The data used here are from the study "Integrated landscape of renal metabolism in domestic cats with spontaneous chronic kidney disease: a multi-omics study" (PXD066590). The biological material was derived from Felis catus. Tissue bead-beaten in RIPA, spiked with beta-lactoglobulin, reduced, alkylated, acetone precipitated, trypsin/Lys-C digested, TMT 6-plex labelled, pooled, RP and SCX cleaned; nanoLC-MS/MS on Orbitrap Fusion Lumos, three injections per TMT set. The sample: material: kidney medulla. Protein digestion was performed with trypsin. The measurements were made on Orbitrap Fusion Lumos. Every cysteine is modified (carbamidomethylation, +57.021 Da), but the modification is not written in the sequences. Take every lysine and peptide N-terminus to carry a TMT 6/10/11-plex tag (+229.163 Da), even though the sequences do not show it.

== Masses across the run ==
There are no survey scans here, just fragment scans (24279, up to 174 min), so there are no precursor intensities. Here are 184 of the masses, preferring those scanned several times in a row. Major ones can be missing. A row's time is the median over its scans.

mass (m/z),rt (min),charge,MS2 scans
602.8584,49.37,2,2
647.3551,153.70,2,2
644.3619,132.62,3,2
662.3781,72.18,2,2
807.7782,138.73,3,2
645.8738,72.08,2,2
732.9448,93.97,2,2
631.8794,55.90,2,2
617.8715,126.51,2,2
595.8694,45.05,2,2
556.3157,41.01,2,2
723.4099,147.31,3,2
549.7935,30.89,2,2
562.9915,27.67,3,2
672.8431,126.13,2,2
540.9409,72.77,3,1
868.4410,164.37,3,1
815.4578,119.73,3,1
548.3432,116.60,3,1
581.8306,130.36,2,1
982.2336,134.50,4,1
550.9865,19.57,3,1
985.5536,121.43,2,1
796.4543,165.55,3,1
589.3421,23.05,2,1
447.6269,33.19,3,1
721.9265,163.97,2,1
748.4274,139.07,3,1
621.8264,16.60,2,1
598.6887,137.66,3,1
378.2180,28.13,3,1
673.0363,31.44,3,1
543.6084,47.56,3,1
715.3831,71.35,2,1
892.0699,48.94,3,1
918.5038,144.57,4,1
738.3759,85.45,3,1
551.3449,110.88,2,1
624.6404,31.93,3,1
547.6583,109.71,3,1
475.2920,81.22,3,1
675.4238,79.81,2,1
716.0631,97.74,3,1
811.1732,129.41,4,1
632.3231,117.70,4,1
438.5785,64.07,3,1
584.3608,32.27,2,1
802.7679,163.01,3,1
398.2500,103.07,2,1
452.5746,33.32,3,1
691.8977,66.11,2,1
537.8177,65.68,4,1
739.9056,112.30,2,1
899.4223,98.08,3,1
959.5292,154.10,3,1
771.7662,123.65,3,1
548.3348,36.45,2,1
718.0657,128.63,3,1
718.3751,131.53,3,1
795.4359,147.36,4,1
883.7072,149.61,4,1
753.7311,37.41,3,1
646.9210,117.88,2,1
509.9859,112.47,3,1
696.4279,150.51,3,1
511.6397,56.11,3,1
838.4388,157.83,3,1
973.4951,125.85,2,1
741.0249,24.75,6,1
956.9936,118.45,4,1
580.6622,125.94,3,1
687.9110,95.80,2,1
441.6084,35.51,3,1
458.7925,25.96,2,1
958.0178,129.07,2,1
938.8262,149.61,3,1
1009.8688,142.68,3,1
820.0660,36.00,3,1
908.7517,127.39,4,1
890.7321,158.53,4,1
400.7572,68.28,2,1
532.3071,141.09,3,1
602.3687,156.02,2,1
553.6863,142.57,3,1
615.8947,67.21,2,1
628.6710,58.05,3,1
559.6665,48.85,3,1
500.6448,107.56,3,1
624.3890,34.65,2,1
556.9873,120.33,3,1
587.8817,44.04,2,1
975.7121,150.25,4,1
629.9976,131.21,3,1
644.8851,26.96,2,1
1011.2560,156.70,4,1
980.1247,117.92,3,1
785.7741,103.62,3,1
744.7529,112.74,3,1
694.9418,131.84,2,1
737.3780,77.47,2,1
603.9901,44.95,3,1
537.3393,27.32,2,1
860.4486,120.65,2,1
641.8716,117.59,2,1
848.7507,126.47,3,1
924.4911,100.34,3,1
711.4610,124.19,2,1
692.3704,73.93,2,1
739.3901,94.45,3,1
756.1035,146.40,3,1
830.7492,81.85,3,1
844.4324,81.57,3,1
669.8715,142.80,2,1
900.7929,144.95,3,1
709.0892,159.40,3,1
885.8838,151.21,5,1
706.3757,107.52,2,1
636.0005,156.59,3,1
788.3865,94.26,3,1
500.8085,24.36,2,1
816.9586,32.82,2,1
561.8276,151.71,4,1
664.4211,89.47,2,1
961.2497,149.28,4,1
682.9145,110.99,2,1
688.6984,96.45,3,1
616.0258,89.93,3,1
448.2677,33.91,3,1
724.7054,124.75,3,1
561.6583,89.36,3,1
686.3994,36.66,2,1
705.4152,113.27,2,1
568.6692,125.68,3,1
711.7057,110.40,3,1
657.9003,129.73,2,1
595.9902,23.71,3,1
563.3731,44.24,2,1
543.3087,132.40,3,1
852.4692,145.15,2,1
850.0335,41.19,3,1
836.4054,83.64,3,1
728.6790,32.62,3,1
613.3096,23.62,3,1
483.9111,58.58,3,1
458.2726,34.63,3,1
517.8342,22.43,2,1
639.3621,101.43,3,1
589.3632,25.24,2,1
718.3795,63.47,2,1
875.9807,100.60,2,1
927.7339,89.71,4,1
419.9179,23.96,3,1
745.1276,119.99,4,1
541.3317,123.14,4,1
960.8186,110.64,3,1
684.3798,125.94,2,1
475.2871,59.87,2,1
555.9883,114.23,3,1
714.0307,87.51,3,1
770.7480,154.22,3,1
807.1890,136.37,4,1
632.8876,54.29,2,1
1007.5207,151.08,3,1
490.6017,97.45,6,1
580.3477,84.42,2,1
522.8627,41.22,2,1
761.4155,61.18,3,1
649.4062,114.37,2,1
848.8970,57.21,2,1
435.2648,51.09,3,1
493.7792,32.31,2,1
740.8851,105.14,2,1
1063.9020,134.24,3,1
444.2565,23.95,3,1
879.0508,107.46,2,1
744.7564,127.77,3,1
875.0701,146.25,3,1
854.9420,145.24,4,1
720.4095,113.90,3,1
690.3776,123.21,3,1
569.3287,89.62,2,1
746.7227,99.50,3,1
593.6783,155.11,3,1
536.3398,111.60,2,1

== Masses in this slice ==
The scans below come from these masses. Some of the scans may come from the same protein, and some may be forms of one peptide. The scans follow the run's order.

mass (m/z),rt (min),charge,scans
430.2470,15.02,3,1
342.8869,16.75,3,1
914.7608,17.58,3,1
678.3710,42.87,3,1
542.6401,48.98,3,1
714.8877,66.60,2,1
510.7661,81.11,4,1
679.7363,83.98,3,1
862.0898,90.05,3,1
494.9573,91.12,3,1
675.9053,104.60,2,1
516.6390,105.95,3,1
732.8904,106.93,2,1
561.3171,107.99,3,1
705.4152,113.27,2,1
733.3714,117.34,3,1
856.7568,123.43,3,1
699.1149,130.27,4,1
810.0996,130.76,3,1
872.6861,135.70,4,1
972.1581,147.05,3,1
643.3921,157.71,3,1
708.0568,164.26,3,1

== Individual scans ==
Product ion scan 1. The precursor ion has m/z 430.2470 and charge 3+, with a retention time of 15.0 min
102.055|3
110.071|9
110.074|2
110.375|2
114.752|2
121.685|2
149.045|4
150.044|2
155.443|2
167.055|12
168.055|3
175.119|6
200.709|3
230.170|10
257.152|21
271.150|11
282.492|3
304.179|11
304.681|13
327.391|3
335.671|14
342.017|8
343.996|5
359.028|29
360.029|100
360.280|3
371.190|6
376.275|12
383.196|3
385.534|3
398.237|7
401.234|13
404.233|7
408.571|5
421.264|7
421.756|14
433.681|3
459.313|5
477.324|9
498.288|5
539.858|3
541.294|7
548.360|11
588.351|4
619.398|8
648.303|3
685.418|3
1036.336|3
Top hit: SSHEAATK
Certainty: confident, 99%
From: Dehydrogenase/reductase 7 (DHRS7, A0ABI7ZD10)
Ion assignments:
102.055|3 <imm(E)>
110.071|9 <imm(H)>
110.074|2 <n/a>
110.375|2 <n/a>
114.752|2 <n/a>
121.685|2 <n/a>
149.045|4 <n/a>
150.044|2 <n/a>
155.443|2 <n/a>
167.055|12 <n/a>
168.055|3 <n/a>
175.119|6 <n/a>
200.709|3 <n/a>
230.170|10 <cleaved tag>
257.152|21 <n/a>
271.150|11 <b3 2+>
282.492|3 <n/a>
304.179|11 <n/a>
304.681|13 <n/a>
327.391|3 <n/a>
335.671|14 <b4 2+>
342.017|8 <n/a>
343.996|5 <n/a>
359.028|29 <n/a>
360.029|100 <n/a>
360.280|3 <n/a>
371.190|6 <b5 2+>
376.275|12 <y1>
383.196|3 <n/a>
385.534|3 <n/a>
398.237|7 <n/a>
401.234|13 <n/a>
404.233|7 <b2>
408.571|5 <n/a>
421.264|7 <n/a>
421.756|14 <n/a>
433.681|3 <n/a>
459.313|5 <y2-H2O>
477.324|9 <y2>
498.288|5 <n/a>
539.858|3 <n/a>
541.294|7 <b3>
548.360|11 <y3>
588.351|4 <n/a>
619.398|8 <y4>
648.303|3 <n/a>
685.418|3 <n/a>
1036.336|3 <n/a>

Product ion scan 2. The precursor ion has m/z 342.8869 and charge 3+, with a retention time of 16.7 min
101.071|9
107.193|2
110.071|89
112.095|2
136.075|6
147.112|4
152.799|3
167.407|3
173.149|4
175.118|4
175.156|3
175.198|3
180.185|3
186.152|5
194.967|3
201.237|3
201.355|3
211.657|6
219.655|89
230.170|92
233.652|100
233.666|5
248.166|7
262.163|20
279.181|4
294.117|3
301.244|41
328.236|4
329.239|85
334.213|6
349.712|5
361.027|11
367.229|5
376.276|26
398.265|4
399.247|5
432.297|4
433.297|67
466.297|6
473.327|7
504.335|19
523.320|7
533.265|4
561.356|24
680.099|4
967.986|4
Top hit: none found

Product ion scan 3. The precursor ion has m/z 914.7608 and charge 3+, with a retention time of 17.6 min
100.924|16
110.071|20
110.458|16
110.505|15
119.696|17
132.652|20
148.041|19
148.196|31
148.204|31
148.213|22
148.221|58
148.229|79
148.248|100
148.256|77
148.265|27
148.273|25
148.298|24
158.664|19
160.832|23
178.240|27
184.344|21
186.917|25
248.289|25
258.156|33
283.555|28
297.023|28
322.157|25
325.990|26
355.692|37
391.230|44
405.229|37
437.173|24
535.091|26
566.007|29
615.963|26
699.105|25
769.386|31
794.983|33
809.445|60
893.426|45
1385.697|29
Top hit: QSHAGVVQYSHNQM(ox)QEHVDM(ox)R
Certainty: fairly confident, 90%
From: VWFA domain-containing protein (COL6A1, A0ABI8AFY4)
Ion assignments:
100.924|16 <n/a>
110.071|20 <imm(H)>
110.458|16 <n/a>
110.505|15 <n/a>
119.696|17 <n/a>
132.652|20 <n/a>
148.041|19 <n/a>
148.196|31 <n/a>
148.204|31 <n/a>
148.213|22 <n/a>
148.221|58 <n/a>
148.229|79 <n/a>
148.248|100 <n/a>
148.256|77 <n/a>
148.265|27 <n/a>
148.273|25 <n/a>
148.298|24 <n/a>
158.664|19 <n/a>
160.832|23 <n/a>
178.240|27 <n/a>
184.344|21 <n/a>
186.917|25 <n/a>
248.289|25 <n/a>
258.156|33 <y2-CH4SO>
283.555|28 <n/a>
297.023|28 <n/a>
322.157|25 <y2>
325.990|26 <n/a>
355.692|37 <b5 2+>
391.230|44 <n/a>
405.229|37 <b6 2+>
437.173|24 <y3>
535.091|26 <n/a>
566.007|29 <n/a>
615.963|26 <n/a>
699.105|25 <n/a>
769.386|31 <b12 2+>
794.983|33 <n/a>
809.445|60 <b6>
893.426|45 <prec-CH4SO 3+>
1385.697|29 <n/a>

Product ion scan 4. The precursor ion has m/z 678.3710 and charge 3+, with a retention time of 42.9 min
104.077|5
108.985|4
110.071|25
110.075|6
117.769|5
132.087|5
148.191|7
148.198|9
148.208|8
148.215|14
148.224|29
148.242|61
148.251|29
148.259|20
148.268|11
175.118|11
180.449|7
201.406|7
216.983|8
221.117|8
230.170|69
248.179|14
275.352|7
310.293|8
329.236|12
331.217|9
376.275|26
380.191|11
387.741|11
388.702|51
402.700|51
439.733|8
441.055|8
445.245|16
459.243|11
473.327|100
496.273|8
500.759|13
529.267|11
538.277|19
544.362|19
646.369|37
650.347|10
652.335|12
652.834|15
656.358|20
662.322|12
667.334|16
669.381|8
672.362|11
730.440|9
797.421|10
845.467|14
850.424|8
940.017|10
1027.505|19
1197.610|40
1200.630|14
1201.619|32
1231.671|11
Top hit: EHNGHITGIDWAPK
Certainty: confident, 99%
From: Actin-related protein 2/3 complex subunit (A0ABI7WC10)
Ion assignments:
104.077|5 <n/a>
108.985|4 <n/a>
110.071|25 <imm(H)>
110.075|6 <n/a>
117.769|5 <n/a>
132.087|5 <n/a>
148.191|7 <n/a>
148.198|9 <n/a>
148.208|8 <n/a>
148.215|14 <n/a>
148.224|29 <n/a>
148.242|61 <n/a>
148.251|29 <n/a>
148.259|20 <n/a>
148.268|11 <n/a>
175.118|11 <n/a>
180.449|7 <n/a>
201.406|7 <n/a>
216.983|8 <n/a>
221.117|8 <n/a>
230.170|69 <cleaved tag>
248.179|14 <n/a>
275.352|7 <n/a>
310.293|8 <n/a>
329.236|12 <n/a>
331.217|9 <a1>
376.275|26 <y1>
380.191|11 <n/a>
387.741|11 <n/a>
388.702|51 <n/a>
402.700|51 <b5 2+>
439.733|8 <n/a>
441.055|8 <n/a>
445.245|16 <n/a>
459.243|11 <b6 2+>
473.327|100 <y2>
496.273|8 <b2>
500.759|13 <b7-H2O 2+>
529.267|11 <b8-H2O 2+>
538.277|19 <b8 2+>
544.362|19 <y3>
646.369|37 <n/a>
650.347|10 <n/a>
652.335|12 <b10 2+>
652.834|15 <b10 2+ isotope>
656.358|20 <n/a>
662.322|12 <n/a>
667.334|16 <b4>
669.381|8 <n/a>
672.362|11 <prec-H2O 3+>
730.440|9 <y4>
797.421|10 <n/a>
845.467|14 <y5>
850.424|8 <n/a>
940.017|10 <n/a>
1027.505|19 <n/a>
1197.610|40 <n/a>
1200.630|14 <n/a>
1201.619|32 <n/a>
1231.671|11 <n/a>

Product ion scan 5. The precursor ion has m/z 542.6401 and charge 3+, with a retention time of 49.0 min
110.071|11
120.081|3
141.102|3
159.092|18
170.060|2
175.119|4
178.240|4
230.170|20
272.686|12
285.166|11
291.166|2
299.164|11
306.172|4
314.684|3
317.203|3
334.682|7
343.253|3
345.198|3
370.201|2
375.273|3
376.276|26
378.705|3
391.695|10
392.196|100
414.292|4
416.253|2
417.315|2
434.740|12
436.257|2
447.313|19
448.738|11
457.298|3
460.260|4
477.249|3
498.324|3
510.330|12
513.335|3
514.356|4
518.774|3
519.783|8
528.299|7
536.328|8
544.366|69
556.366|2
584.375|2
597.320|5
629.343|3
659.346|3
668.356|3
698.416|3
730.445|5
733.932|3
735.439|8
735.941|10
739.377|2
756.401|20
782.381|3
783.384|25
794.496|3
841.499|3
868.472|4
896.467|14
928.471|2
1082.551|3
Top hit: ETHADLWPAK
Certainty: confident, 99%
From: Coatomer subunit beta' (COPB2, A0ABI7XSD1)
Ion assignments:
110.071|11 <imm(H)>
120.081|3 <n/a>
141.102|3 <n/a>
159.092|18 <imm(W)>
170.060|2 <n/a>
175.119|4 <n/a>
178.240|4 <n/a>
230.170|20 <cleaved tag>
272.686|12 <y3 2+>
285.166|11 <n/a>
291.166|2 <n/a>
299.164|11 <b3 2+>
306.172|4 <n/a>
314.684|3 <n/a>
317.203|3 <n/a>
334.682|7 <b4 2+>
343.253|3 <n/a>
345.198|3 <n/a>
370.201|2 <n/a>
375.273|3 <n/a>
376.276|26 <y1>
378.705|3 <n/a>
391.695|10 <n/a>
392.196|100 <b5 2+>
414.292|4 <n/a>
416.253|2 <n/a>
417.315|2 <n/a>
434.740|12 <n/a>
436.257|2 <n/a>
447.313|19 <y2>
448.738|11 <b6 2+>
457.298|3 <n/a>
460.260|4 <b2>
477.249|3 <n/a>
498.324|3 <n/a>
510.330|12 <n/a>
513.335|3 <n/a>
514.356|4 <n/a>
518.774|3 <n/a>
519.783|8 <n/a>
528.299|7 <n/a>
536.328|8 <n/a>
544.366|69 <y3>
556.366|2 <n/a>
584.375|2 <n/a>
597.320|5 <b3>
629.343|3 <n/a>
659.346|3 <n/a>
668.356|3 <b4>
698.416|3 <n/a>
730.445|5 <y4>
733.932|3 <n/a>
735.439|8 <n/a>
735.941|10 <n/a>
739.377|2 <n/a>
756.401|20 <n/a>
782.381|3 <n/a>
783.384|25 <b5>
794.496|3 <n/a>
841.499|3 <n/a>
868.472|4 <a6>
896.467|14 <b6>
928.471|2 <n/a>
1082.551|3 <b7>

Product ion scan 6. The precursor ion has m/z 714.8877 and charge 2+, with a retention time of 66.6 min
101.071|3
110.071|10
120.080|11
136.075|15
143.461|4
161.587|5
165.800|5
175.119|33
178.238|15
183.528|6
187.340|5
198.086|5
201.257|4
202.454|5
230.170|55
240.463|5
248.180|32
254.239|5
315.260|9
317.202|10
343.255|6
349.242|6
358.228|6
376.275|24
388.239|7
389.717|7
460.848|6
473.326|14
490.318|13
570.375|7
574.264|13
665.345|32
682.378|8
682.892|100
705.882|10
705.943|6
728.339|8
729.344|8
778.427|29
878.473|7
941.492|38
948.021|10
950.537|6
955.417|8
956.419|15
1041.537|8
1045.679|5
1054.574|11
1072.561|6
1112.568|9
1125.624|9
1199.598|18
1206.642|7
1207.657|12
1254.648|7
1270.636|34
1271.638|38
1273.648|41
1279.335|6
Top hit: SAYNIYIAER
Certainty: confident, 99%
From: Transcription factor A, mitochondrial (TFAM, A0ABI7ZCS7)
Ion assignments:
101.071|3 <n/a>
110.071|10 <n/a>
120.080|11 <n/a>
136.075|15 <imm(Y)>
143.461|4 <n/a>
161.587|5 <n/a>
165.800|5 <n/a>
175.119|33 <y1>
178.238|15 <n/a>
183.528|6 <n/a>
187.340|5 <n/a>
198.086|5 <n/a>
201.257|4 <n/a>
202.454|5 <n/a>
230.170|55 <cleaved tag>
240.463|5 <n/a>
248.180|32 <n/a>
254.239|5 <n/a>
315.260|9 <n/a>
317.202|10 <b1>
343.255|6 <n/a>
349.242|6 <n/a>
358.228|6 <n/a>
376.275|24 <n/a>
388.239|7 <b2>
389.717|7 <n/a>
460.848|6 <n/a>
473.326|14 <n/a>
490.318|13 <n/a>
570.375|7 <n/a>
574.264|13 <n/a>
665.345|32 <b4>
682.378|8 <n/a>
682.892|100 <n/a>
705.882|10 <prec-H2O 2+>
705.943|6 <n/a>
728.339|8 <n/a>
729.344|8 <n/a>
778.427|29 <b5>
878.473|7 <y7>
941.492|38 <b6>
948.021|10 <n/a>
950.537|6 <n/a>
955.417|8 <n/a>
956.419|15 <n/a>
1041.537|8 <y8>
1045.679|5 <n/a>
1054.574|11 <b7>
1072.561|6 <n/a>
1112.568|9 <y9>
1125.624|9 <b8>
1199.598|18 <n/a>
1206.642|7 <n/a>
1207.657|12 <n/a>
1254.648|7 <b9>
1270.636|34 <n/a>
1271.638|38 <n/a>
1273.648|41 <n/a>
1279.335|6 <n/a>

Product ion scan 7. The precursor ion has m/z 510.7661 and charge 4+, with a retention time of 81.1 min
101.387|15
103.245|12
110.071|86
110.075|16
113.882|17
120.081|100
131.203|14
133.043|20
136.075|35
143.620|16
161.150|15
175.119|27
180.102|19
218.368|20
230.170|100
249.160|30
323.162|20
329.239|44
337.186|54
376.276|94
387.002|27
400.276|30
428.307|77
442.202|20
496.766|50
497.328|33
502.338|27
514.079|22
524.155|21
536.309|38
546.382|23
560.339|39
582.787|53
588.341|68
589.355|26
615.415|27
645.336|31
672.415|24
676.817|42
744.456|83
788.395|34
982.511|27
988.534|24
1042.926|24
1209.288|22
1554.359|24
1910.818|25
Top hit: VVCVGMNYVDHCK via the M+1 peak
Certainty: fairly confident, 90%
From: Fumarylacetoacetase-like C-terminal domain-containing protein (FAHD2A, A0ABI7Y0I2)
Ion assignments:
101.387|15 <n/a>
103.245|12 <n/a>
110.071|86 <imm(H)>
110.075|16 <n/a>
113.882|17 <n/a>
120.081|100 <n/a>
131.203|14 <n/a>
133.043|20 <imm(C(cam))>
136.075|35 <imm(Y)>
143.620|16 <n/a>
161.150|15 <n/a>
175.119|27 <n/a>
180.102|19 <n/a>
218.368|20 <n/a>
230.170|100 <cleaved tag>
249.160|30 <n/a>
323.162|20 <n/a>
329.239|44 <b1>
337.186|54 <y3 2+>
376.276|94 <y1>
387.002|27 <n/a>
400.276|30 <n/a>
428.307|77 <b2>
442.202|20 <n/a>
496.766|50 <n/a>
497.328|33 <n/a>
502.338|27 <n/a>
514.079|22 <n/a>
524.155|21 <n/a>
536.309|38 <y2>
546.382|23 <n/a>
560.339|39 <a3>
582.787|53 <y7 2+>
588.341|68 <b3>
589.355|26 <n/a>
615.415|27 <n/a>
645.336|31 <n/a>
672.415|24 <n/a>
676.817|42 <y9 2+>
744.456|83 <n/a>
788.395|34 <y4>
982.511|27 <n/a>
988.534|24 <n/a>
1042.926|24 <n/a>
1209.288|22 <n/a>
1554.359|24 <n/a>
1910.818|25 <n/a>

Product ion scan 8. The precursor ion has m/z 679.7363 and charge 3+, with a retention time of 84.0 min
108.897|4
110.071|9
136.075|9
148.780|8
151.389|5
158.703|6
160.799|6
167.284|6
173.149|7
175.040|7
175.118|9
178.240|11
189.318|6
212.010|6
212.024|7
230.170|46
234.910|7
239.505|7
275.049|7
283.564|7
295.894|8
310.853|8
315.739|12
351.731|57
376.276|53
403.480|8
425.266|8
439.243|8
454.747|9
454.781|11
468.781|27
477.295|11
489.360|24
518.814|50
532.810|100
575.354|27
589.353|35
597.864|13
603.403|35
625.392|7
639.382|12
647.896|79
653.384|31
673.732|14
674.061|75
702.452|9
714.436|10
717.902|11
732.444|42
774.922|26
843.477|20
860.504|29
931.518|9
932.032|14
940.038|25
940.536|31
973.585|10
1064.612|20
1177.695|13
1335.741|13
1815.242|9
Top hit: KDFSQLQENLK
Certainty: confident, 99%
From: SAP domain-containing protein (CCAR1, A0ABI7XTY3)
Ion assignments:
108.897|4 <n/a>
110.071|9 <n/a>
136.075|9 <n/a>
148.780|8 <n/a>
151.389|5 <n/a>
158.703|6 <n/a>
160.799|6 <n/a>
167.284|6 <n/a>
173.149|7 <n/a>
175.040|7 <n/a>
175.118|9 <n/a>
178.240|11 <n/a>
189.318|6 <n/a>
212.010|6 <n/a>
212.024|7 <n/a>
230.170|46 <cleaved tag>
234.910|7 <n/a>
239.505|7 <n/a>
275.049|7 <n/a>
283.564|7 <n/a>
295.894|8 <n/a>
310.853|8 <n/a>
315.739|12 <n/a>
351.731|57 <b2 2+>
376.276|53 <y1>
403.480|8 <n/a>
425.266|8 <b3 2+>
439.243|8 <n/a>
454.747|9 <n/a>
454.781|11 <n/a>
468.781|27 <b4 2+>
477.295|11 <n/a>
489.360|24 <y2>
518.814|50 <n/a>
532.810|100 <b5 2+>
575.354|27 <n/a>
589.353|35 <b6 2+>
597.864|13 <n/a>
603.403|35 <y3>
625.392|7 <n/a>
639.382|12 <n/a>
647.896|79 <n/a>
653.384|31 <b7 2+>
673.732|14 <prec-H2O 3+>
674.061|75 <prec-NH3 3+>
702.452|9 <b2>
714.436|10 <y4-H2O>
717.902|11 <b8 2+>
732.444|42 <y4>
774.922|26 <b9 2+>
843.477|20 <y5-NH3>
860.504|29 <y5>
931.518|9 <n/a>
932.032|14 <n/a>
940.038|25 <n/a>
940.536|31 <n/a>
973.585|10 <y6>
1064.612|20 <b5>
1177.695|13 <b6>
1335.741|13 <y9>
1815.242|9 <n/a>

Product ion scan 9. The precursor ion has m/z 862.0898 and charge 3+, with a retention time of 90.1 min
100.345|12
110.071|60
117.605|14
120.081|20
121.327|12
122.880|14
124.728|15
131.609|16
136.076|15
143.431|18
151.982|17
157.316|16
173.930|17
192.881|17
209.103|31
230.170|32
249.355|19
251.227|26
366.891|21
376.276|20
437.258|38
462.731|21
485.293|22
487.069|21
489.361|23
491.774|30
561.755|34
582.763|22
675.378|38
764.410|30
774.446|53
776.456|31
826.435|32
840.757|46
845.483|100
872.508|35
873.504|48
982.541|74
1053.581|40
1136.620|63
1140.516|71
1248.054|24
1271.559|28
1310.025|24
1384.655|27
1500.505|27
Top hit: TVYGGGCSEMLM(ox)AHAVTQLASR
Certainty: fairly confident, 85%
Competing matches: something else (doubtful, 15%)
From: T-complex protein 1 subunit beta (CCT2, A0ABI7WXP9)
Ion assignments:
100.345|12 <n/a>
110.071|60 <imm(H)>
117.605|14 <n/a>
120.081|20 <n/a>
121.327|12 <n/a>
122.880|14 <n/a>
124.728|15 <n/a>
131.609|16 <n/a>
136.076|15 <imm(Y)>
143.431|18 <n/a>
151.982|17 <n/a>
157.316|16 <n/a>
173.930|17 <n/a>
192.881|17 <n/a>
209.103|31 <n/a>
230.170|32 <cleaved tag>
249.355|19 <n/a>
251.227|26 <n/a>
366.891|21 <n/a>
376.276|20 <n/a>
437.258|38 <n/a>
462.731|21 <n/a>
485.293|22 <n/a>
487.069|21 <n/a>
489.361|23 <n/a>
491.774|30 <y9 2+>
561.755|34 <n/a>
582.763|22 <n/a>
675.378|38 <y6>
764.410|30 <b6>
774.446|53 <y7>
776.456|31 <n/a>
826.435|32 <n/a>
840.757|46 <prec-CH4SO 3+>
845.483|100 <y8>
872.508|35 <n/a>
873.504|48 <n/a>
982.541|74 <y9>
1053.581|40 <y10>
1136.620|63 <y11-CH4SO>
1140.516|71 <b9>
1248.054|24 <n/a>
1271.559|28 <b10>
1310.025|24 <n/a>
1384.655|27 <n/a>
1500.505|27 <n/a>

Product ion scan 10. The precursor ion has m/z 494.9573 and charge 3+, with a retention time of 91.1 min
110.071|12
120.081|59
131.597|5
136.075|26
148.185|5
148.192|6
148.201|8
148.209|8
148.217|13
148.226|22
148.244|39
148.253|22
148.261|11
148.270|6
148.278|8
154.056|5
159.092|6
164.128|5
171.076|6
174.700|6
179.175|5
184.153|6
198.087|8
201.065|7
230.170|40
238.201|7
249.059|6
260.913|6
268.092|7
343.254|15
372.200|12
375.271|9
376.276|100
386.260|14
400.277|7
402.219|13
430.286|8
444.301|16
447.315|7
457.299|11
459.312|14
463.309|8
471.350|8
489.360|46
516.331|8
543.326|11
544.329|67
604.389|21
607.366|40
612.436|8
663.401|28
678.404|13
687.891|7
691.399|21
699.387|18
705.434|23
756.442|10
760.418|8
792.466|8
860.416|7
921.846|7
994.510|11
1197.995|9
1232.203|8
Top hit: ISNFSTDIK
Certainty: confident, 99%
From: Lymphocyte cytosolic protein 1 (LCP1, A0ABI7ZKA3)
Ion assignments:
110.071|12 <n/a>
120.081|59 <imm(F)>
131.597|5 <n/a>
136.075|26 <n/a>
148.185|5 <n/a>
148.192|6 <n/a>
148.201|8 <n/a>
148.209|8 <n/a>
148.217|13 <n/a>
148.226|22 <n/a>
148.244|39 <n/a>
148.253|22 <n/a>
148.261|11 <n/a>
148.270|6 <n/a>
148.278|8 <n/a>
154.056|5 <n/a>
159.092|6 <n/a>
164.128|5 <n/a>
171.076|6 <n/a>
174.700|6 <n/a>
179.175|5 <n/a>
184.153|6 <n/a>
198.087|8 <n/a>
201.065|7 <n/a>
230.170|40 <cleaved tag>
238.201|7 <n/a>
249.059|6 <n/a>
260.913|6 <n/a>
268.092|7 <n/a>
343.254|15 <b1>
372.200|12 <n/a>
375.271|9 <n/a>
376.276|100 <y1>
386.260|14 <n/a>
400.277|7 <n/a>
402.219|13 <n/a>
430.286|8 <b2>
444.301|16 <n/a>
447.315|7 <n/a>
457.299|11 <n/a>
459.312|14 <n/a>
463.309|8 <n/a>
471.350|8 <y2-H2O>
489.360|46 <y2>
516.331|8 <a3>
543.326|11 <n/a>
544.329|67 <b3>
604.389|21 <y3>
607.366|40 <n/a>
612.436|8 <n/a>
663.401|28 <a4>
678.404|13 <n/a>
687.891|7 <n/a>
691.399|21 <b4>
699.387|18 <n/a>
705.434|23 <y4>
756.442|10 <n/a>
760.418|8 <b5-H2O>
792.466|8 <y5>
860.416|7 <n/a>
921.846|7 <n/a>
994.510|11 <b7>
1197.995|9 <n/a>
1232.203|8 <n/a>

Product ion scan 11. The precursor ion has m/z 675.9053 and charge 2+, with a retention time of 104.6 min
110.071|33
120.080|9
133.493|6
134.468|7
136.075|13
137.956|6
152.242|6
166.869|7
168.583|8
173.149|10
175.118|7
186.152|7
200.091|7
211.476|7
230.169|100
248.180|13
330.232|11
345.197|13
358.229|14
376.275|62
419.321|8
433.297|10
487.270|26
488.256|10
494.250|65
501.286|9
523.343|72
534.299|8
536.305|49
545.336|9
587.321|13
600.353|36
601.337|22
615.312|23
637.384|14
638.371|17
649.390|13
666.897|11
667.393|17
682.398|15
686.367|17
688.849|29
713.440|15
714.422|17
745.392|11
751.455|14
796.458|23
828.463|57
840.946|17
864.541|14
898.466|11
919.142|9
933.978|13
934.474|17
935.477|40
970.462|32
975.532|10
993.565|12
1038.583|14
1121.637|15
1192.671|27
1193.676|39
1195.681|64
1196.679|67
Top hit: QELIDFK
Certainty: leaning, 65%
Competing matches: QELLDFK (doubtful, 35%)
I/L variants: identical fragment masses.
From: PX domain-containing protein (SNX6, A0ABI7X929)
Ion assignments for the first candidate:
110.071|33 <n/a>
120.080|9 <imm(F)>
133.493|6 <n/a>
134.468|7 <n/a>
136.075|13 <n/a>
137.956|6 <n/a>
152.242|6 <n/a>
166.869|7 <n/a>
168.583|8 <n/a>
173.149|10 <n/a>
175.118|7 <n/a>
186.152|7 <n/a>
200.091|7 <n/a>
211.476|7 <n/a>
230.169|100 <cleaved tag>
248.180|13 <n/a>
330.232|11 <a1>
345.197|13 <n/a>
358.229|14 <b1>
376.275|62 <y1>
419.321|8 <n/a>
433.297|10 <n/a>
487.270|26 <b2>
488.256|10 <n/a>
494.250|65 <n/a>
501.286|9 <n/a>
523.343|72 <y2>
534.299|8 <n/a>
536.305|49 <n/a>
545.336|9 <n/a>
587.321|13 <n/a>
600.353|36 <b3>
601.337|22 <n/a>
615.312|23 <n/a>
637.384|14 <n/a>
638.371|17 <y3>
649.390|13 <n/a>
666.897|11 <prec-H2O 2+>
667.393|17 <prec-NH3 2+>
682.398|15 <n/a>
686.367|17 <n/a>
688.849|29 <n/a>
713.440|15 <b4>
714.422|17 <n/a>
745.392|11 <n/a>
751.455|14 <y4>
796.458|23 <n/a>
828.463|57 <b5>
840.946|17 <n/a>
864.541|14 <y5>
898.466|11 <n/a>
919.142|9 <n/a>
933.978|13 <n/a>
934.474|17 <n/a>
935.477|40 <n/a>
970.462|32 <n/a>
975.532|10 <b6>
993.565|12 <n/a>
1038.583|14 <n/a>
1121.637|15 <n/a>
1192.671|27 <n/a>
1193.676|39 <n/a>
1195.681|64 <n/a>
1196.679|67 <n/a>

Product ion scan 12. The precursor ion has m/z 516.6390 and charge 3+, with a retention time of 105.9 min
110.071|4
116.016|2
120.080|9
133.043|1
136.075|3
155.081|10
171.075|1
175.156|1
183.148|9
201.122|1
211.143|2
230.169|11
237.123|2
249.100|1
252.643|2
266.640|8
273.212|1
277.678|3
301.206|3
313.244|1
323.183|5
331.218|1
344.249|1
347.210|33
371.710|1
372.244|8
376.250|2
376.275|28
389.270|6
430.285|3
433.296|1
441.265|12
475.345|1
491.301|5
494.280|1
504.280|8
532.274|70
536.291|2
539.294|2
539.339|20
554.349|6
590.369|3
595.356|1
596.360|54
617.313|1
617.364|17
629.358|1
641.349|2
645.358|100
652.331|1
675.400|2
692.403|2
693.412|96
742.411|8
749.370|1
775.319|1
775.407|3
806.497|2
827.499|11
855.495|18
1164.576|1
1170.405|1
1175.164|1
Top hit: AACLPLPGYK
Certainty: confident, 99%
From: Lymphocyte cytosolic protein 1 (LCP1, A0ABI7ZKA3)
Ion assignments:
110.071|4 <n/a>
116.016|2 <n/a>
120.080|9 <n/a>
133.043|1 <imm(C(cam))>
136.075|3 <imm(Y)>
155.081|10 <int PG>
171.075|1 <n/a>
175.156|1 <n/a>
183.148|9 <int LP-CO>
201.122|1 <n/a>
211.143|2 <int LP>
230.169|11 <cleaved tag>
237.123|2 <n/a>
249.100|1 <n/a>
252.643|2 <n/a>
266.640|8 <n/a>
273.212|1 <a1>
277.678|3 <n/a>
301.206|3 <b1>
313.244|1 <n/a>
323.183|5 <n/a>
331.218|1 <n/a>
344.249|1 <a2>
347.210|33 <y4 2+>
371.710|1 <n/a>
372.244|8 <b2>
376.250|2 <n/a>
376.275|28 <y1>
389.270|6 <n/a>
430.285|3 <n/a>
433.296|1 <n/a>
441.265|12 <n/a>
475.345|1 <n/a>
491.301|5 <n/a>
494.280|1 <n/a>
504.280|8 <a3>
532.274|70 <b3>
536.291|2 <n/a>
539.294|2 <n/a>
539.339|20 <y2>
554.349|6 <n/a>
590.369|3 <n/a>
595.356|1 <n/a>
596.360|54 <y3>
617.313|1 <n/a>
617.364|17 <a4>
629.358|1 <n/a>
641.349|2 <n/a>
645.358|100 <b4>
652.331|1 <n/a>
675.400|2 <y4-H2O>
692.403|2 <n/a>
693.412|96 <y4>
742.411|8 <b5>
749.370|1 <n/a>
775.319|1 <n/a>
775.407|3 <n/a>
806.497|2 <y5>
827.499|11 <a6>
855.495|18 <b6>
1164.576|1 <n/a>
1170.405|1 <n/a>
1175.164|1 <n/a>

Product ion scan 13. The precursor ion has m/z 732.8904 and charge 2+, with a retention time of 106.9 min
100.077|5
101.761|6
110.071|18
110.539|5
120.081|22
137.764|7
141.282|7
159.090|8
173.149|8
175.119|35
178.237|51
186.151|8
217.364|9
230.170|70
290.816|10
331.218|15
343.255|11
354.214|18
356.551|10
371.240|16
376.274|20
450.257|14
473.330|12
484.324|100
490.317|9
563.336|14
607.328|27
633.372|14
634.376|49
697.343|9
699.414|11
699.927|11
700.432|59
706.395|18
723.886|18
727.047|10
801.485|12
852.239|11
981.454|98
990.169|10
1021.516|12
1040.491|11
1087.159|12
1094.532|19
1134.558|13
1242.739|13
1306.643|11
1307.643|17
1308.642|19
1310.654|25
Top hit: TFEVCDLPVR
Certainty: confident, 99%
From: Coatomer subunit beta' (COPB2, A0ABI7XSD1)
Ion assignments:
100.077|5 <n/a>
101.761|6 <n/a>
110.071|18 <n/a>
110.539|5 <n/a>
120.081|22 <imm(F)>
137.764|7 <n/a>
141.282|7 <n/a>
159.090|8 <n/a>
173.149|8 <n/a>
175.119|35 <y1>
178.237|51 <n/a>
186.151|8 <n/a>
217.364|9 <n/a>
230.170|70 <cleaved tag>
290.816|10 <n/a>
331.218|15 <b1>
343.255|11 <n/a>
354.214|18 <y3-NH3>
356.551|10 <n/a>
371.240|16 <y3>
376.274|20 <n/a>
450.257|14 <n/a>
473.330|12 <n/a>
484.324|100 <y4>
490.317|9 <n/a>
563.336|14 <n/a>
607.328|27 <b3>
633.372|14 <n/a>
634.376|49 <n/a>
697.343|9 <n/a>
699.414|11 <n/a>
699.927|11 <n/a>
700.432|59 <n/a>
706.395|18 <b4>
723.886|18 <prec-H2O 2+>
727.047|10 <n/a>
801.485|12 <n/a>
852.239|11 <n/a>
981.454|98 <b6>
990.169|10 <n/a>
1021.516|12 <n/a>
1040.491|11 <n/a>
1087.159|12 <n/a>
1094.532|19 <b7>
1134.558|13 <y9>
1242.739|13 <n/a>
1306.643|11 <n/a>
1307.643|17 <n/a>
1308.642|19 <n/a>
1310.654|25 <n/a>

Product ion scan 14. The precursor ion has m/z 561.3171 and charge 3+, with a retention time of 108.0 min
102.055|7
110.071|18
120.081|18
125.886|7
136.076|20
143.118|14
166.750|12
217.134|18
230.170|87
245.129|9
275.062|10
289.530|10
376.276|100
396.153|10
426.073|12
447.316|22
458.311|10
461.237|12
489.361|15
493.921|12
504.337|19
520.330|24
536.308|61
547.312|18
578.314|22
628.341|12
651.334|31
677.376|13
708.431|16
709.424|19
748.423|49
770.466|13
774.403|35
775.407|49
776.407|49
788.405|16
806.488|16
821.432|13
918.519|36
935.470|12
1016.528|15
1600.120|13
Top hit: YGQLGLGIDCK
Certainty: fairly confident, 95%
From: HECT domain-containing protein (HERC4, A0ABI7Z8A8)
Ion assignments:
102.055|7 <n/a>
110.071|18 <n/a>
120.081|18 <n/a>
125.886|7 <n/a>
136.076|20 <imm(Y)>
143.118|14 <n/a>
166.750|12 <n/a>
217.134|18 <n/a>
230.170|87 <cleaved tag>
245.129|9 <n/a>
275.062|10 <n/a>
289.530|10 <n/a>
376.276|100 <y1>
396.153|10 <n/a>
426.073|12 <n/a>
447.316|22 <n/a>
458.311|10 <n/a>
461.237|12 <n/a>
489.361|15 <n/a>
493.921|12 <n/a>
504.337|19 <n/a>
520.330|24 <n/a>
536.308|61 <y2>
547.312|18 <n/a>
578.314|22 <b3>
628.341|12 <n/a>
651.334|31 <y3>
677.376|13 <n/a>
708.431|16 <n/a>
709.424|19 <n/a>
748.423|49 <b5>
770.466|13 <n/a>
774.403|35 <n/a>
775.407|49 <n/a>
776.407|49 <n/a>
788.405|16 <n/a>
806.488|16 <n/a>
821.432|13 <y5>
918.519|36 <b7>
935.470|12 <n/a>
1016.528|15 <n/a>
1600.120|13 <n/a>

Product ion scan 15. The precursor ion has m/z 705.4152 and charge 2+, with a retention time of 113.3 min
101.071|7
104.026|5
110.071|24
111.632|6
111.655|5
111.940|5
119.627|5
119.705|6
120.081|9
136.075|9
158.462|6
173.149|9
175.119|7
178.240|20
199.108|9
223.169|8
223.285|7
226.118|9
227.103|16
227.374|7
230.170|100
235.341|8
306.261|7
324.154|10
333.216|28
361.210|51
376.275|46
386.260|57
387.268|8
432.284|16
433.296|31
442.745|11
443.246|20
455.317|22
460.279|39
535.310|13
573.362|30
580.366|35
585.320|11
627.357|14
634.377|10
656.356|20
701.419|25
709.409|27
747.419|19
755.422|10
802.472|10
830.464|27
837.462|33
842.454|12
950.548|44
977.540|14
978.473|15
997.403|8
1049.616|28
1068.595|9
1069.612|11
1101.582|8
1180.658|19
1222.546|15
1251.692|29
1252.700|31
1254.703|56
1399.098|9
Top hit: MVLQEFGK
Certainty: confident, 99%
From: Dehydrogenase/reductase 7 (DHRS7, A0ABI7ZD10)
Ion assignments:
101.071|7 <imm(Q)>
104.026|5 <n/a>
110.071|24 <n/a>
111.632|6 <n/a>
111.655|5 <n/a>
111.940|5 <n/a>
119.627|5 <n/a>
119.705|6 <n/a>
120.081|9 <imm(F)>
136.075|9 <n/a>
158.462|6 <n/a>
173.149|9 <n/a>
175.119|7 <n/a>
178.240|20 <n/a>
199.108|9 <n/a>
223.169|8 <n/a>
223.285|7 <n/a>
226.118|9 <n/a>
227.103|16 <n/a>
227.374|7 <n/a>
230.170|100 <cleaved tag>
235.341|8 <n/a>
306.261|7 <n/a>
324.154|10 <n/a>
333.216|28 <a1>
361.210|51 <b1>
376.275|46 <y1>
386.260|57 <n/a>
387.268|8 <n/a>
432.284|16 <a2>
433.296|31 <y2>
442.745|11 <n/a>
443.246|20 <n/a>
455.317|22 <n/a>
460.279|39 <b2>
535.310|13 <n/a>
573.362|30 <b3>
580.366|35 <y3>
585.320|11 <n/a>
627.357|14 <n/a>
634.377|10 <n/a>
656.356|20 <n/a>
701.419|25 <b4>
709.409|27 <y4>
747.419|19 <n/a>
755.422|10 <n/a>
802.472|10 <a5>
830.464|27 <b5>
837.462|33 <y5>
842.454|12 <n/a>
950.548|44 <y6>
977.540|14 <b6>
978.473|15 <n/a>
997.403|8 <n/a>
1049.616|28 <y7>
1068.595|9 <n/a>
1069.612|11 <n/a>
1101.582|8 <n/a>
1180.658|19 <n/a>
1222.546|15 <n/a>
1251.692|29 <n/a>
1252.700|31 <n/a>
1254.703|56 <n/a>
1399.098|9 <n/a>

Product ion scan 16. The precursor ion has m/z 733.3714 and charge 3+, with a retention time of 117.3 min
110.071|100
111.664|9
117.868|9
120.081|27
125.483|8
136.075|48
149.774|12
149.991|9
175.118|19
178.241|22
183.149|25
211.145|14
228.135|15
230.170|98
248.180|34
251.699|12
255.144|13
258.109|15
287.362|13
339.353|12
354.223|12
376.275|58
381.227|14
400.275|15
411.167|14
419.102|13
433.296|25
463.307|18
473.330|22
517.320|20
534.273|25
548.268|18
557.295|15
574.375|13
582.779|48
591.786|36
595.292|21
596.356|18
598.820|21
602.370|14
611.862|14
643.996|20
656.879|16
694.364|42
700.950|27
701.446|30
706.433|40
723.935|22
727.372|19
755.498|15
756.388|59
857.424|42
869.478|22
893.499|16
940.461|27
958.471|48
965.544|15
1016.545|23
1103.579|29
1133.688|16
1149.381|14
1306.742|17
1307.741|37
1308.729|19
Top hit: DYSVYTHSFLCYGK
Certainty: confident, 99%
From: Ectonucleoside triphosphate diphosphohydrolase 1 (ENTPD1, A0ABI7WXF9)
Ion assignments:
110.071|100 <imm(H)>
111.664|9 <n/a>
117.868|9 <n/a>
120.081|27 <imm(F)>
125.483|8 <n/a>
136.075|48 <imm(Y)>
149.774|12 <n/a>
149.991|9 <n/a>
175.118|19 <n/a>
178.241|22 <n/a>
183.149|25 <n/a>
211.145|14 <n/a>
228.135|15 <n/a>
230.170|98 <cleaved tag>
248.180|34 <n/a>
251.699|12 <n/a>
255.144|13 <n/a>
258.109|15 <n/a>
287.362|13 <n/a>
339.353|12 <n/a>
354.223|12 <n/a>
376.275|58 <y1>
381.227|14 <n/a>
400.275|15 <n/a>
411.167|14 <n/a>
419.102|13 <n/a>
433.296|25 <y2>
463.307|18 <n/a>
473.330|22 <n/a>
517.320|20 <n/a>
534.273|25 <n/a>
548.268|18 <b7 2+>
557.295|15 <n/a>
574.375|13 <n/a>
582.779|48 <b8-H2O 2+>
591.786|36 <b8 2+>
595.292|21 <b3>
596.356|18 <y3>
598.820|21 <n/a>
602.370|14 <n/a>
611.862|14 <n/a>
643.996|20 <n/a>
656.879|16 <n/a>
694.364|42 <b4>
700.950|27 <n/a>
701.446|30 <n/a>
706.433|40 <n/a>
723.935|22 <n/a>
727.372|19 <prec-H2O 3+>
755.498|15 <n/a>
756.388|59 <y4>
857.424|42 <b5>
869.478|22 <y5>
893.499|16 <n/a>
940.461|27 <b6-H2O>
958.471|48 <b6>
965.544|15 <n/a>
1016.545|23 <y6>
1103.579|29 <y7>
1133.688|16 <n/a>
1149.381|14 <n/a>
1306.742|17 <n/a>
1307.741|37 <n/a>
1308.729|19 <n/a>

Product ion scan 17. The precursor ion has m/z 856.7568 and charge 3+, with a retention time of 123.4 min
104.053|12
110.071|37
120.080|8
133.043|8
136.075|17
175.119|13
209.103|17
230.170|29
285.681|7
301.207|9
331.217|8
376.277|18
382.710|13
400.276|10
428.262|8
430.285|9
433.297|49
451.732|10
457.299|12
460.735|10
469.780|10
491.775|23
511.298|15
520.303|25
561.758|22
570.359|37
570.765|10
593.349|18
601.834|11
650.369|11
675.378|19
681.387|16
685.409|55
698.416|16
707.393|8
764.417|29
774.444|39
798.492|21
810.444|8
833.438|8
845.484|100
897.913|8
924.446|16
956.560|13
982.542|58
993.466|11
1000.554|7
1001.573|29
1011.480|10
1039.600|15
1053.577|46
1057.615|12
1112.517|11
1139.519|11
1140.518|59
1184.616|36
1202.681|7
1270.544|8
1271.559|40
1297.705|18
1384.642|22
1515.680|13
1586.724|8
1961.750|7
Against scan 9, the neutral mass is about 16.00 Da lighter. The peaks in common include that scan's b9, b10, y6, y7, y8, y9, y9 2+ and y10.
Top hit: TVYGGGCSEMLMAHAVTQLASR
Certainty: confident, 99%
From: T-complex protein 1 subunit beta (CCT2, A0ABI7WXP9)
Ion assignments:
104.053|12 <imm(M)>
110.071|37 <imm(H)>
120.080|8 <n/a>
133.043|8 <imm(C(cam))>
136.075|17 <imm(Y)>
175.119|13 <y1>
209.103|17 <int AH>
230.170|29 <cleaved tag>
285.681|7 <n/a>
301.207|9 <n/a>
331.217|8 <b1>
376.277|18 <n/a>
382.710|13 <n/a>
400.276|10 <n/a>
428.262|8 <y4-H2O>
430.285|9 <b2>
433.297|49 <n/a>
451.732|10 <n/a>
457.299|12 <n/a>
460.735|10 <n/a>
469.780|10 <n/a>
491.775|23 <y9 2+>
511.298|15 <n/a>
520.303|25 <n/a>
561.758|22 <n/a>
570.359|37 <n/a>
570.765|10 <n/a>
593.349|18 <b3>
601.834|11 <n/a>
650.369|11 <b4>
675.378|19 <y6>
681.387|16 <n/a>
685.409|55 <n/a>
698.416|16 <n/a>
707.393|8 <b5>
764.417|29 <b6>
774.444|39 <y7>
798.492|21 <n/a>
810.444|8 <n/a>
833.438|8 <n/a>
845.484|100 <y8>
897.913|8 <b15 2+>
924.446|16 <b7>
956.560|13 <n/a>
982.542|58 <y9>
993.466|11 <b8-H2O>
1000.554|7 <n/a>
1001.573|29 <n/a>
1011.480|10 <b8>
1039.600|15 <n/a>
1053.577|46 <y10>
1057.615|12 <n/a>
1112.517|11 <a9>
1139.519|11 <n/a>
1140.518|59 <b9>
1184.616|36 <y11>
1202.681|7 <n/a>
1270.544|8 <n/a>
1271.559|40 <b10>
1297.705|18 <y12>
1384.642|22 <b11>
1515.680|13 <b12>
1586.724|8 <b13>
1961.750|7 <n/a>

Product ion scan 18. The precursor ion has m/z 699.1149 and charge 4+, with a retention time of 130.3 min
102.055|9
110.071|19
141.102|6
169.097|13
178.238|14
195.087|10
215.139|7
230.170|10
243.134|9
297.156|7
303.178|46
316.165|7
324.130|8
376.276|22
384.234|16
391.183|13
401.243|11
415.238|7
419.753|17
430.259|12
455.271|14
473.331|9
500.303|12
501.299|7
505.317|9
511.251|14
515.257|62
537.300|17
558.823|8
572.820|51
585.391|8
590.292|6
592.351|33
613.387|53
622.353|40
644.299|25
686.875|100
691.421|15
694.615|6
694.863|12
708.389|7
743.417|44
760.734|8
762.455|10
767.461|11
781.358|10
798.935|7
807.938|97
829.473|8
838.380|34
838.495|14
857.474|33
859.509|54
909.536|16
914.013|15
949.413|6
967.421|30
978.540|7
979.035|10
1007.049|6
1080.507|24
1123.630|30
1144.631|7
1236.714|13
Top hit: RDVQTPFAVELEVLEGHEPDAGR
Certainty: confident, 99%
From: Acyl-CoA thioesterase 2 (LOC101092274, A0ABI8A1C5)
Ion assignments:
102.055|9 <imm(E)>
110.071|19 <imm(H)>
141.102|6 <n/a>
169.097|13 <n/a>
178.238|14 <n/a>
195.087|10 <int GH>
215.139|7 <int EL-CO>
230.170|10 <cleaved tag>
243.134|9 <int EL>
297.156|7 <n/a>
303.178|46 <y3>
316.165|7 <int PFA>
324.130|8 <int EGH>
376.276|22 <n/a>
384.234|16 <n/a>
391.183|13 <y7 2+>
401.243|11 <n/a>
415.238|7 <b5 2+>
419.753|17 <n/a>
430.259|12 <n/a>
455.271|14 <n/a>
473.331|9 <n/a>
500.303|12 <n/a>
501.299|7 <b2>
505.317|9 <n/a>
511.251|14 <n/a>
515.257|62 <y5>
537.300|17 <b7 2+>
558.823|8 <n/a>
572.820|51 <b8 2+>
585.391|8 <n/a>
590.292|6 <y11 2+>
592.351|33 <n/a>
613.387|53 <n/a>
622.353|40 <b9 2+>
644.299|25 <y6>
686.875|100 <b10 2+>
691.421|15 <n/a>
694.615|6 <prec-H2O 4+>
694.863|12 <prec-NH3 4+>
708.389|7 <n/a>
743.417|44 <b11 2+>
760.734|8 <n/a>
762.455|10 <n/a>
767.461|11 <n/a>
781.358|10 <y7>
798.935|7 <b12-H2O 2+>
807.938|97 <b12 2+>
829.473|8 <b5>
838.380|34 <y8>
838.495|14 <n/a>
857.474|33 <b13 2+>
859.509|54 <n/a>
909.536|16 <n/a>
914.013|15 <b14 2+>
949.413|6 <y9-H2O>
967.421|30 <y9>
978.540|7 <b15 2+>
979.035|10 <b15 2+ isotope>
1007.049|6 <b16 2+>
1080.507|24 <y10>
1123.630|30 <n/a>
1144.631|7 <b8>
1236.714|13 <n/a>
Likely also present: GVNLPGAAVDLPAVSEK [z=3] - y1 376.276, b3 500.303, y2 505.317, y3 592.351, b4 613.387, y4 691.421, y5 762.455, b6 767.461, b7 838.495, y6 859.509, b8 909.536, b10 1123.630, b11 1236.714

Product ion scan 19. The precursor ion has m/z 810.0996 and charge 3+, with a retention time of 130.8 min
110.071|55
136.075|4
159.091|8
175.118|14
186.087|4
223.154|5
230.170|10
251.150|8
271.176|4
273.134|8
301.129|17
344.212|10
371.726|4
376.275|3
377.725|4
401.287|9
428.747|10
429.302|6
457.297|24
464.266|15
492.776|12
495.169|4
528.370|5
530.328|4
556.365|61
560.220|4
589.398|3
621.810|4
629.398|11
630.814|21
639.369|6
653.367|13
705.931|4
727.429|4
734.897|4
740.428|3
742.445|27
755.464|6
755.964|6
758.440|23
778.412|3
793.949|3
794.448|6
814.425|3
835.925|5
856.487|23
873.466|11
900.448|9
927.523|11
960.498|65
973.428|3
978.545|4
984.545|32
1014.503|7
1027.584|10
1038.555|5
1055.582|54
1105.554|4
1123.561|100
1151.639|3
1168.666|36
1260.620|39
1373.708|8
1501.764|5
Top hit: NLVWNAGALHYSDEVEIIR
Certainty: confident, 99%
From: VWFA domain-containing protein (COL6A1, A0ABI8AFY4)
Ion assignments:
110.071|55 <imm(H)>
136.075|4 <imm(Y)>
159.091|8 <imm(W)>
175.118|14 <y1>
186.087|4 <int NA>
223.154|5 <int LH-CO>
230.170|10 <cleaved tag>
251.150|8 <int LH>
271.176|4 <y2-NH3>
273.134|8 <int WN-CO>
301.129|17 <int WN>
344.212|10 <b1>
371.726|4 <n/a>
376.275|3 <n/a>
377.725|4 <n/a>
401.287|9 <y3>
428.747|10 <n/a>
429.302|6 <a2>
457.297|24 <b2>
464.266|15 <n/a>
492.776|12 <n/a>
495.169|4 <int YSDE>
528.370|5 <a3>
530.328|4 <y4>
556.365|61 <b3>
560.220|4 <n/a>
589.398|3 <n/a>
621.810|4 <y10-H2O 2+>
629.398|11 <y5>
630.814|21 <y10 2+>
639.369|6 <n/a>
653.367|13 <b10 2+>
705.931|4 <n/a>
727.429|4 <n/a>
734.897|4 <b11 2+>
740.428|3 <y6-H2O>
742.445|27 <b4>
755.464|6 <n/a>
755.964|6 <n/a>
758.440|23 <y6>
778.412|3 <b12 2+>
793.949|3 <n/a>
794.448|6 <n/a>
814.425|3 <n/a>
835.925|5 <b13 2+>
856.487|23 <b5>
873.466|11 <y7>
900.448|9 <b14 2+>
927.523|11 <b6>
960.498|65 <y8>
973.428|3 <n/a>
978.545|4 <n/a>
984.545|32 <b7>
1014.503|7 <b16 2+>
1027.584|10 <a8>
1038.555|5 <b8-NH3>
1055.582|54 <b8>
1105.554|4 <y9-H2O>
1123.561|100 <y9>
1151.639|3 <b9-NH3>
1168.666|36 <b9>
1260.620|39 <y10>
1373.708|8 <y11>
1501.764|5 <y13>

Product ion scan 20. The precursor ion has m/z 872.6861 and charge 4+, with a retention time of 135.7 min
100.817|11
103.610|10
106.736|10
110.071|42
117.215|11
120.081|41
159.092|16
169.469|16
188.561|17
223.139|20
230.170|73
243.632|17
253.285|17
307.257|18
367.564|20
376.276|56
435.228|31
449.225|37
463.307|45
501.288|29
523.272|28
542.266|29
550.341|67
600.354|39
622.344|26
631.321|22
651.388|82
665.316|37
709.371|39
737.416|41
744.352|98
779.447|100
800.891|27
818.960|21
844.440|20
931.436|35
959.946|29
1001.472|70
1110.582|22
Top hit: GDVVHCWYTGTLQDGTVFDTNIQTSSK
Certainty: fairly confident, 90%
From: peptidylprolyl isomerase (FKBP3, A0ABI7WIB1)
Ion assignments:
100.817|11 <n/a>
103.610|10 <n/a>
106.736|10 <n/a>
110.071|42 <imm(H)>
117.215|11 <n/a>
120.081|41 <imm(F)>
159.092|16 <imm(W)>
169.469|16 <n/a>
188.561|17 <n/a>
223.139|20 <n/a>
230.170|73 <cleaved tag>
243.632|17 <n/a>
253.285|17 <n/a>
307.257|18 <n/a>
367.564|20 <n/a>
376.276|56 <y1>
435.228|31 <n/a>
449.225|37 <b6 2+>
463.307|45 <y2>
501.288|29 <b3>
523.272|28 <n/a>
542.266|29 <b7 2+>
550.341|67 <y3>
600.354|39 <b4>
622.344|26 <n/a>
631.321|22 <n/a>
651.388|82 <y4>
665.316|37 <b9-H2O 2+>
709.371|39 <n/a>
737.416|41 <b5>
744.352|98 <b11-H2O 2+>
779.447|100 <y5>
800.891|27 <b12-H2O 2+>
818.960|21 <n/a>
844.440|20 <n/a>
931.436|35 <b14 2+>
959.946|29 <b15 2+>
1001.472|70 <b16-H2O 2+>
1110.582|22 <n/a>

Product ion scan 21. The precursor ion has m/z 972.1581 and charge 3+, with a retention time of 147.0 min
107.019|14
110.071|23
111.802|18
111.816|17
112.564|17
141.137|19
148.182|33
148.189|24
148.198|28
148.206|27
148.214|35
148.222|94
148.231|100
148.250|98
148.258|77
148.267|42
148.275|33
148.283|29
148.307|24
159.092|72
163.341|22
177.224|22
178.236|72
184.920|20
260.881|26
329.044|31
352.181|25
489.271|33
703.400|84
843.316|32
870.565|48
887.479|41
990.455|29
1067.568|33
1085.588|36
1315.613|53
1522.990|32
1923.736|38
Top hit: CVLTPSPTWIVDPIDGTCNFVHR via the M+1 peak
Certainty: fairly confident, 90%
From: Inositol-1-monophosphatase (IMPA2, A0ABI7WB41)
Ion assignments:
107.019|14 <n/a>
110.071|23 <imm(H)>
111.802|18 <n/a>
111.816|17 <n/a>
112.564|17 <n/a>
141.137|19 <n/a>
148.182|33 <n/a>
148.189|24 <n/a>
148.198|28 <n/a>
148.206|27 <n/a>
148.214|35 <n/a>
148.222|94 <n/a>
148.231|100 <n/a>
148.250|98 <n/a>
148.258|77 <n/a>
148.267|42 <n/a>
148.275|33 <n/a>
148.283|29 <n/a>
148.307|24 <n/a>
159.092|72 <imm(W)>
163.341|22 <n/a>
177.224|22 <n/a>
178.236|72 <n/a>
184.920|20 <n/a>
260.881|26 <n/a>
329.044|31 <n/a>
352.181|25 <n/a>
489.271|33 <b2>
703.400|84 <b4>
843.316|32 <n/a>
870.565|48 <n/a>
887.479|41 <b6>
990.455|29 <y8>
1067.568|33 <b8-H2O>
1085.588|36 <b8>
1315.613|53 <y11>
1522.990|32 <n/a>
1923.736|38 <n/a>

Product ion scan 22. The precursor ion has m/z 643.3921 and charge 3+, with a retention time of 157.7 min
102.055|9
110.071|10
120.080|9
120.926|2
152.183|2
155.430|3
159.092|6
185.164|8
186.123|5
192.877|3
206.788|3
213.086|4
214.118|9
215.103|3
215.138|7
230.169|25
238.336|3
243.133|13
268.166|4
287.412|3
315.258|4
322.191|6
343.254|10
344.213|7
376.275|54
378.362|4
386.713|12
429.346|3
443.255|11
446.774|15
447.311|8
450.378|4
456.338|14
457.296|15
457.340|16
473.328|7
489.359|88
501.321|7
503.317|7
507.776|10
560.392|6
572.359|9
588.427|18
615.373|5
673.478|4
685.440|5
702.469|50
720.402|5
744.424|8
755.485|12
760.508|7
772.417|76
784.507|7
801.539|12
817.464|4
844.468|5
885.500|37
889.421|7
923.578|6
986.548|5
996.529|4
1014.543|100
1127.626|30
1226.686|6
Top hit: NLWELELVNVLK
Certainty: confident, 99%
From: Ankyrin repeat and sterile alpha motif domain containing 1A (ANKS1A, A0ABI8A7W1)
Ion assignments:
102.055|9 <imm(E)>
110.071|10 <n/a>
120.080|9 <n/a>
120.926|2 <n/a>
152.183|2 <n/a>
155.430|3 <n/a>
159.092|6 <imm(W)>
185.164|8 <n/a>
186.123|5 <int VN-CO>
192.877|3 <n/a>
206.788|3 <n/a>
213.086|4 <n/a>
214.118|9 <int VN>
215.103|3 <n/a>
215.138|7 <int EL-CO>
230.169|25 <cleaved tag>
238.336|3 <n/a>
243.133|13 <int EL>
268.166|4 <n/a>
287.412|3 <n/a>
315.258|4 <n/a>
322.191|6 <n/a>
343.254|10 <n/a>
344.213|7 <b1>
376.275|54 <y1>
378.362|4 <n/a>
386.713|12 <n/a>
429.346|3 <n/a>
443.255|11 <n/a>
446.774|15 <n/a>
447.311|8 <n/a>
450.378|4 <n/a>
456.338|14 <n/a>
457.296|15 <b2>
457.340|16 <n/a>
473.328|7 <n/a>
489.359|88 <y2>
501.321|7 <n/a>
503.317|7 <n/a>
507.776|10 <n/a>
560.392|6 <n/a>
572.359|9 <n/a>
588.427|18 <y3>
615.373|5 <n/a>
673.478|4 <n/a>
685.440|5 <y4-NH3>
702.469|50 <y4>
720.402|5 <n/a>
744.424|8 <a4>
755.485|12 <n/a>
760.508|7 <n/a>
772.417|76 <b4>
784.507|7 <y5-NH3>
801.539|12 <y5>
817.464|4 <n/a>
844.468|5 <n/a>
885.500|37 <b5>
889.421|7 <n/a>
923.578|6 <n/a>
986.548|5 <a6>
996.529|4 <b6-H2O>
1014.543|100 <b6>
1127.626|30 <b7>
1226.686|6 <b8>

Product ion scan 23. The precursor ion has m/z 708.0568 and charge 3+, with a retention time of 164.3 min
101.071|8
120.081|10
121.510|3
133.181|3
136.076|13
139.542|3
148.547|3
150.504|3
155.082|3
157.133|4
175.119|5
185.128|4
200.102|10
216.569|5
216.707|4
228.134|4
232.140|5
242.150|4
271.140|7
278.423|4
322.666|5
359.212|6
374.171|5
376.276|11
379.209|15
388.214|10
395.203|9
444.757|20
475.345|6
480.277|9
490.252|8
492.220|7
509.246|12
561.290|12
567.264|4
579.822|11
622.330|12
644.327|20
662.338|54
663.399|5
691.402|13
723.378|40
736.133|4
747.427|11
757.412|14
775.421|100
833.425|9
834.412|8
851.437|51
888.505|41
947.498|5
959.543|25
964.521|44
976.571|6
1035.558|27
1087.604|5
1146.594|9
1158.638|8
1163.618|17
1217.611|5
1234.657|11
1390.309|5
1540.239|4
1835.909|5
Top hit: EMATLIAQALQTINYGR
Certainty: confident, 99%
From: Inositol-1-monophosphatase (IMPA2, A0ABI7WB41)
Ion assignments:
101.071|8 <imm(Q)>
120.081|10 <n/a>
121.510|3 <n/a>
133.181|3 <n/a>
136.076|13 <imm(Y)>
139.542|3 <n/a>
148.547|3 <n/a>
150.504|3 <n/a>
155.082|3 <n/a>
157.133|4 <int IA-CO>
175.119|5 <y1>
185.128|4 <int IA>
200.102|10 <int AQ>
216.569|5 <n/a>
216.707|4 <n/a>
228.134|4 <int IN>
232.140|5 <y2>
242.150|4 <int LQ>
271.140|7 <int AQA>
278.423|4 <n/a>
322.666|5 <n/a>
359.212|6 <b1>
374.171|5 <n/a>
376.276|11 <n/a>
379.209|15 <n/a>
388.214|10 <n/a>
395.203|9 <y3>
444.757|20 <n/a>
475.345|6 <n/a>
480.277|9 <n/a>
490.252|8 <b2>
492.220|7 <y4-NH3>
509.246|12 <y4>
561.290|12 <b3>
567.264|4 <n/a>
579.822|11 <n/a>
622.330|12 <y5>
644.327|20 <b4-H2O>
662.338|54 <b4>
663.399|5 <n/a>
691.402|13 <n/a>
723.378|40 <y6>
736.133|4 <n/a>
747.427|11 <a5>
757.412|14 <b5-H2O>
775.421|100 <b5>
833.425|9 <y7-H2O>
834.412|8 <y7-NH3>
851.437|51 <y7>
888.505|41 <b6>
947.498|5 <y8-NH3>
959.543|25 <b7>
964.521|44 <y8>
976.571|6 <n/a>
1035.558|27 <y9>
1087.604|5 <b8>
1146.594|9 <y10-NH3>
1158.638|8 <b9>
1163.618|17 <y10>
1217.611|5 <n/a>
1234.657|11 <y11>
1390.309|5 <n/a>
1540.239|4 <n/a>
1835.909|5 <n/a>

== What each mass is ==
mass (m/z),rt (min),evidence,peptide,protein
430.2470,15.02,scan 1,SSHEAATK,DHRS7
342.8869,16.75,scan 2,unassigned,-
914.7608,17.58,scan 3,QSHAGVVQYSHNQM(ox)QEHVDM(ox)R,COL6A1
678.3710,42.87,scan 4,EHNGHITGIDWAPK,Actin-related protein 2/3 complex subunit (A0ABI7WC10)
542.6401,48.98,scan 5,ETHADLWPAK,COPB2
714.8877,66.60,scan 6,SAYNIYIAER,TFAM
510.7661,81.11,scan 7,VVCVGMNYVDHCK via the M+1 peak,FAHD2A
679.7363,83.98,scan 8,KDFSQLQENLK,CCAR1
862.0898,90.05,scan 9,TVYGGGCSEMLM(ox)AHAVTQLASR,CCT2
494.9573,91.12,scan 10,ISNFSTDIK,LCP1
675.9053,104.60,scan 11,QELIDFK (I or L uncertain),SNX6
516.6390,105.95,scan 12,AACLPLPGYK,LCP1
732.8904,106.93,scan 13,TFEVCDLPVR,COPB2
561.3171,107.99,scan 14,YGQLGLGIDCK,HERC4
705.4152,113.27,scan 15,MVLQEFGK,DHRS7
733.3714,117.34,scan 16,DYSVYTHSFLCYGK,ENTPD1
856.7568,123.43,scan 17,TVYGGGCSEMLMAHAVTQLASR,CCT2
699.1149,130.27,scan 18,RDVQTPFAVELEVLEGHEPDAGR,Acyl-CoA thioesterase 2 (A0ABI8A1C5)
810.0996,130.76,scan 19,NLVWNAGALHYSDEVEIIR,COL6A1
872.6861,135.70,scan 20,GDVVHCWYTGTLQDGTVFDTNIQTSSK,FKBP3
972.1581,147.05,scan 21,CVLTPSPTWIVDPIDGTCNFVHR via the M+1 peak,IMPA2
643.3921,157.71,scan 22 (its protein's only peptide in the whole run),NLWELELVNVLK,ANKS1A (rests on one peptide)
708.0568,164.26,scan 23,EMATLIAQALQTINYGR,IMPA2

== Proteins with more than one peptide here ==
- Scans 1 and 15: 2 peptides of Dehydrogenase/reductase 7 (DHRS7, A0ABI7ZD10). These scans cover residues 116-131 of its 339 residues.
- Scans 3 and 19: 2 peptides of VWFA domain-containing protein (COL6A1, A0ABI8AFY4). These scans cover residues 83-101 and 657-677 of its 1027 residues.
- Scans 5 and 13: 2 peptides of Coatomer subunit beta' (COPB2, A0ABI7XSD1). These scans cover residues 52-61 and 813-822 of its 905 residues.
- Scans 10 and 12: 2 peptides of Lymphocyte cytosolic protein 1 (LCP1, A0ABI7ZKA3). These scans cover residues 164-173 and 410-418 of its 751 residues.
- Scans 21 and 23: 2 peptides of Inositol-1-monophosphatase (IMPA2, A0ABI7WB41). These scans cover residues 112-134 and 290-306 of its 310 residues.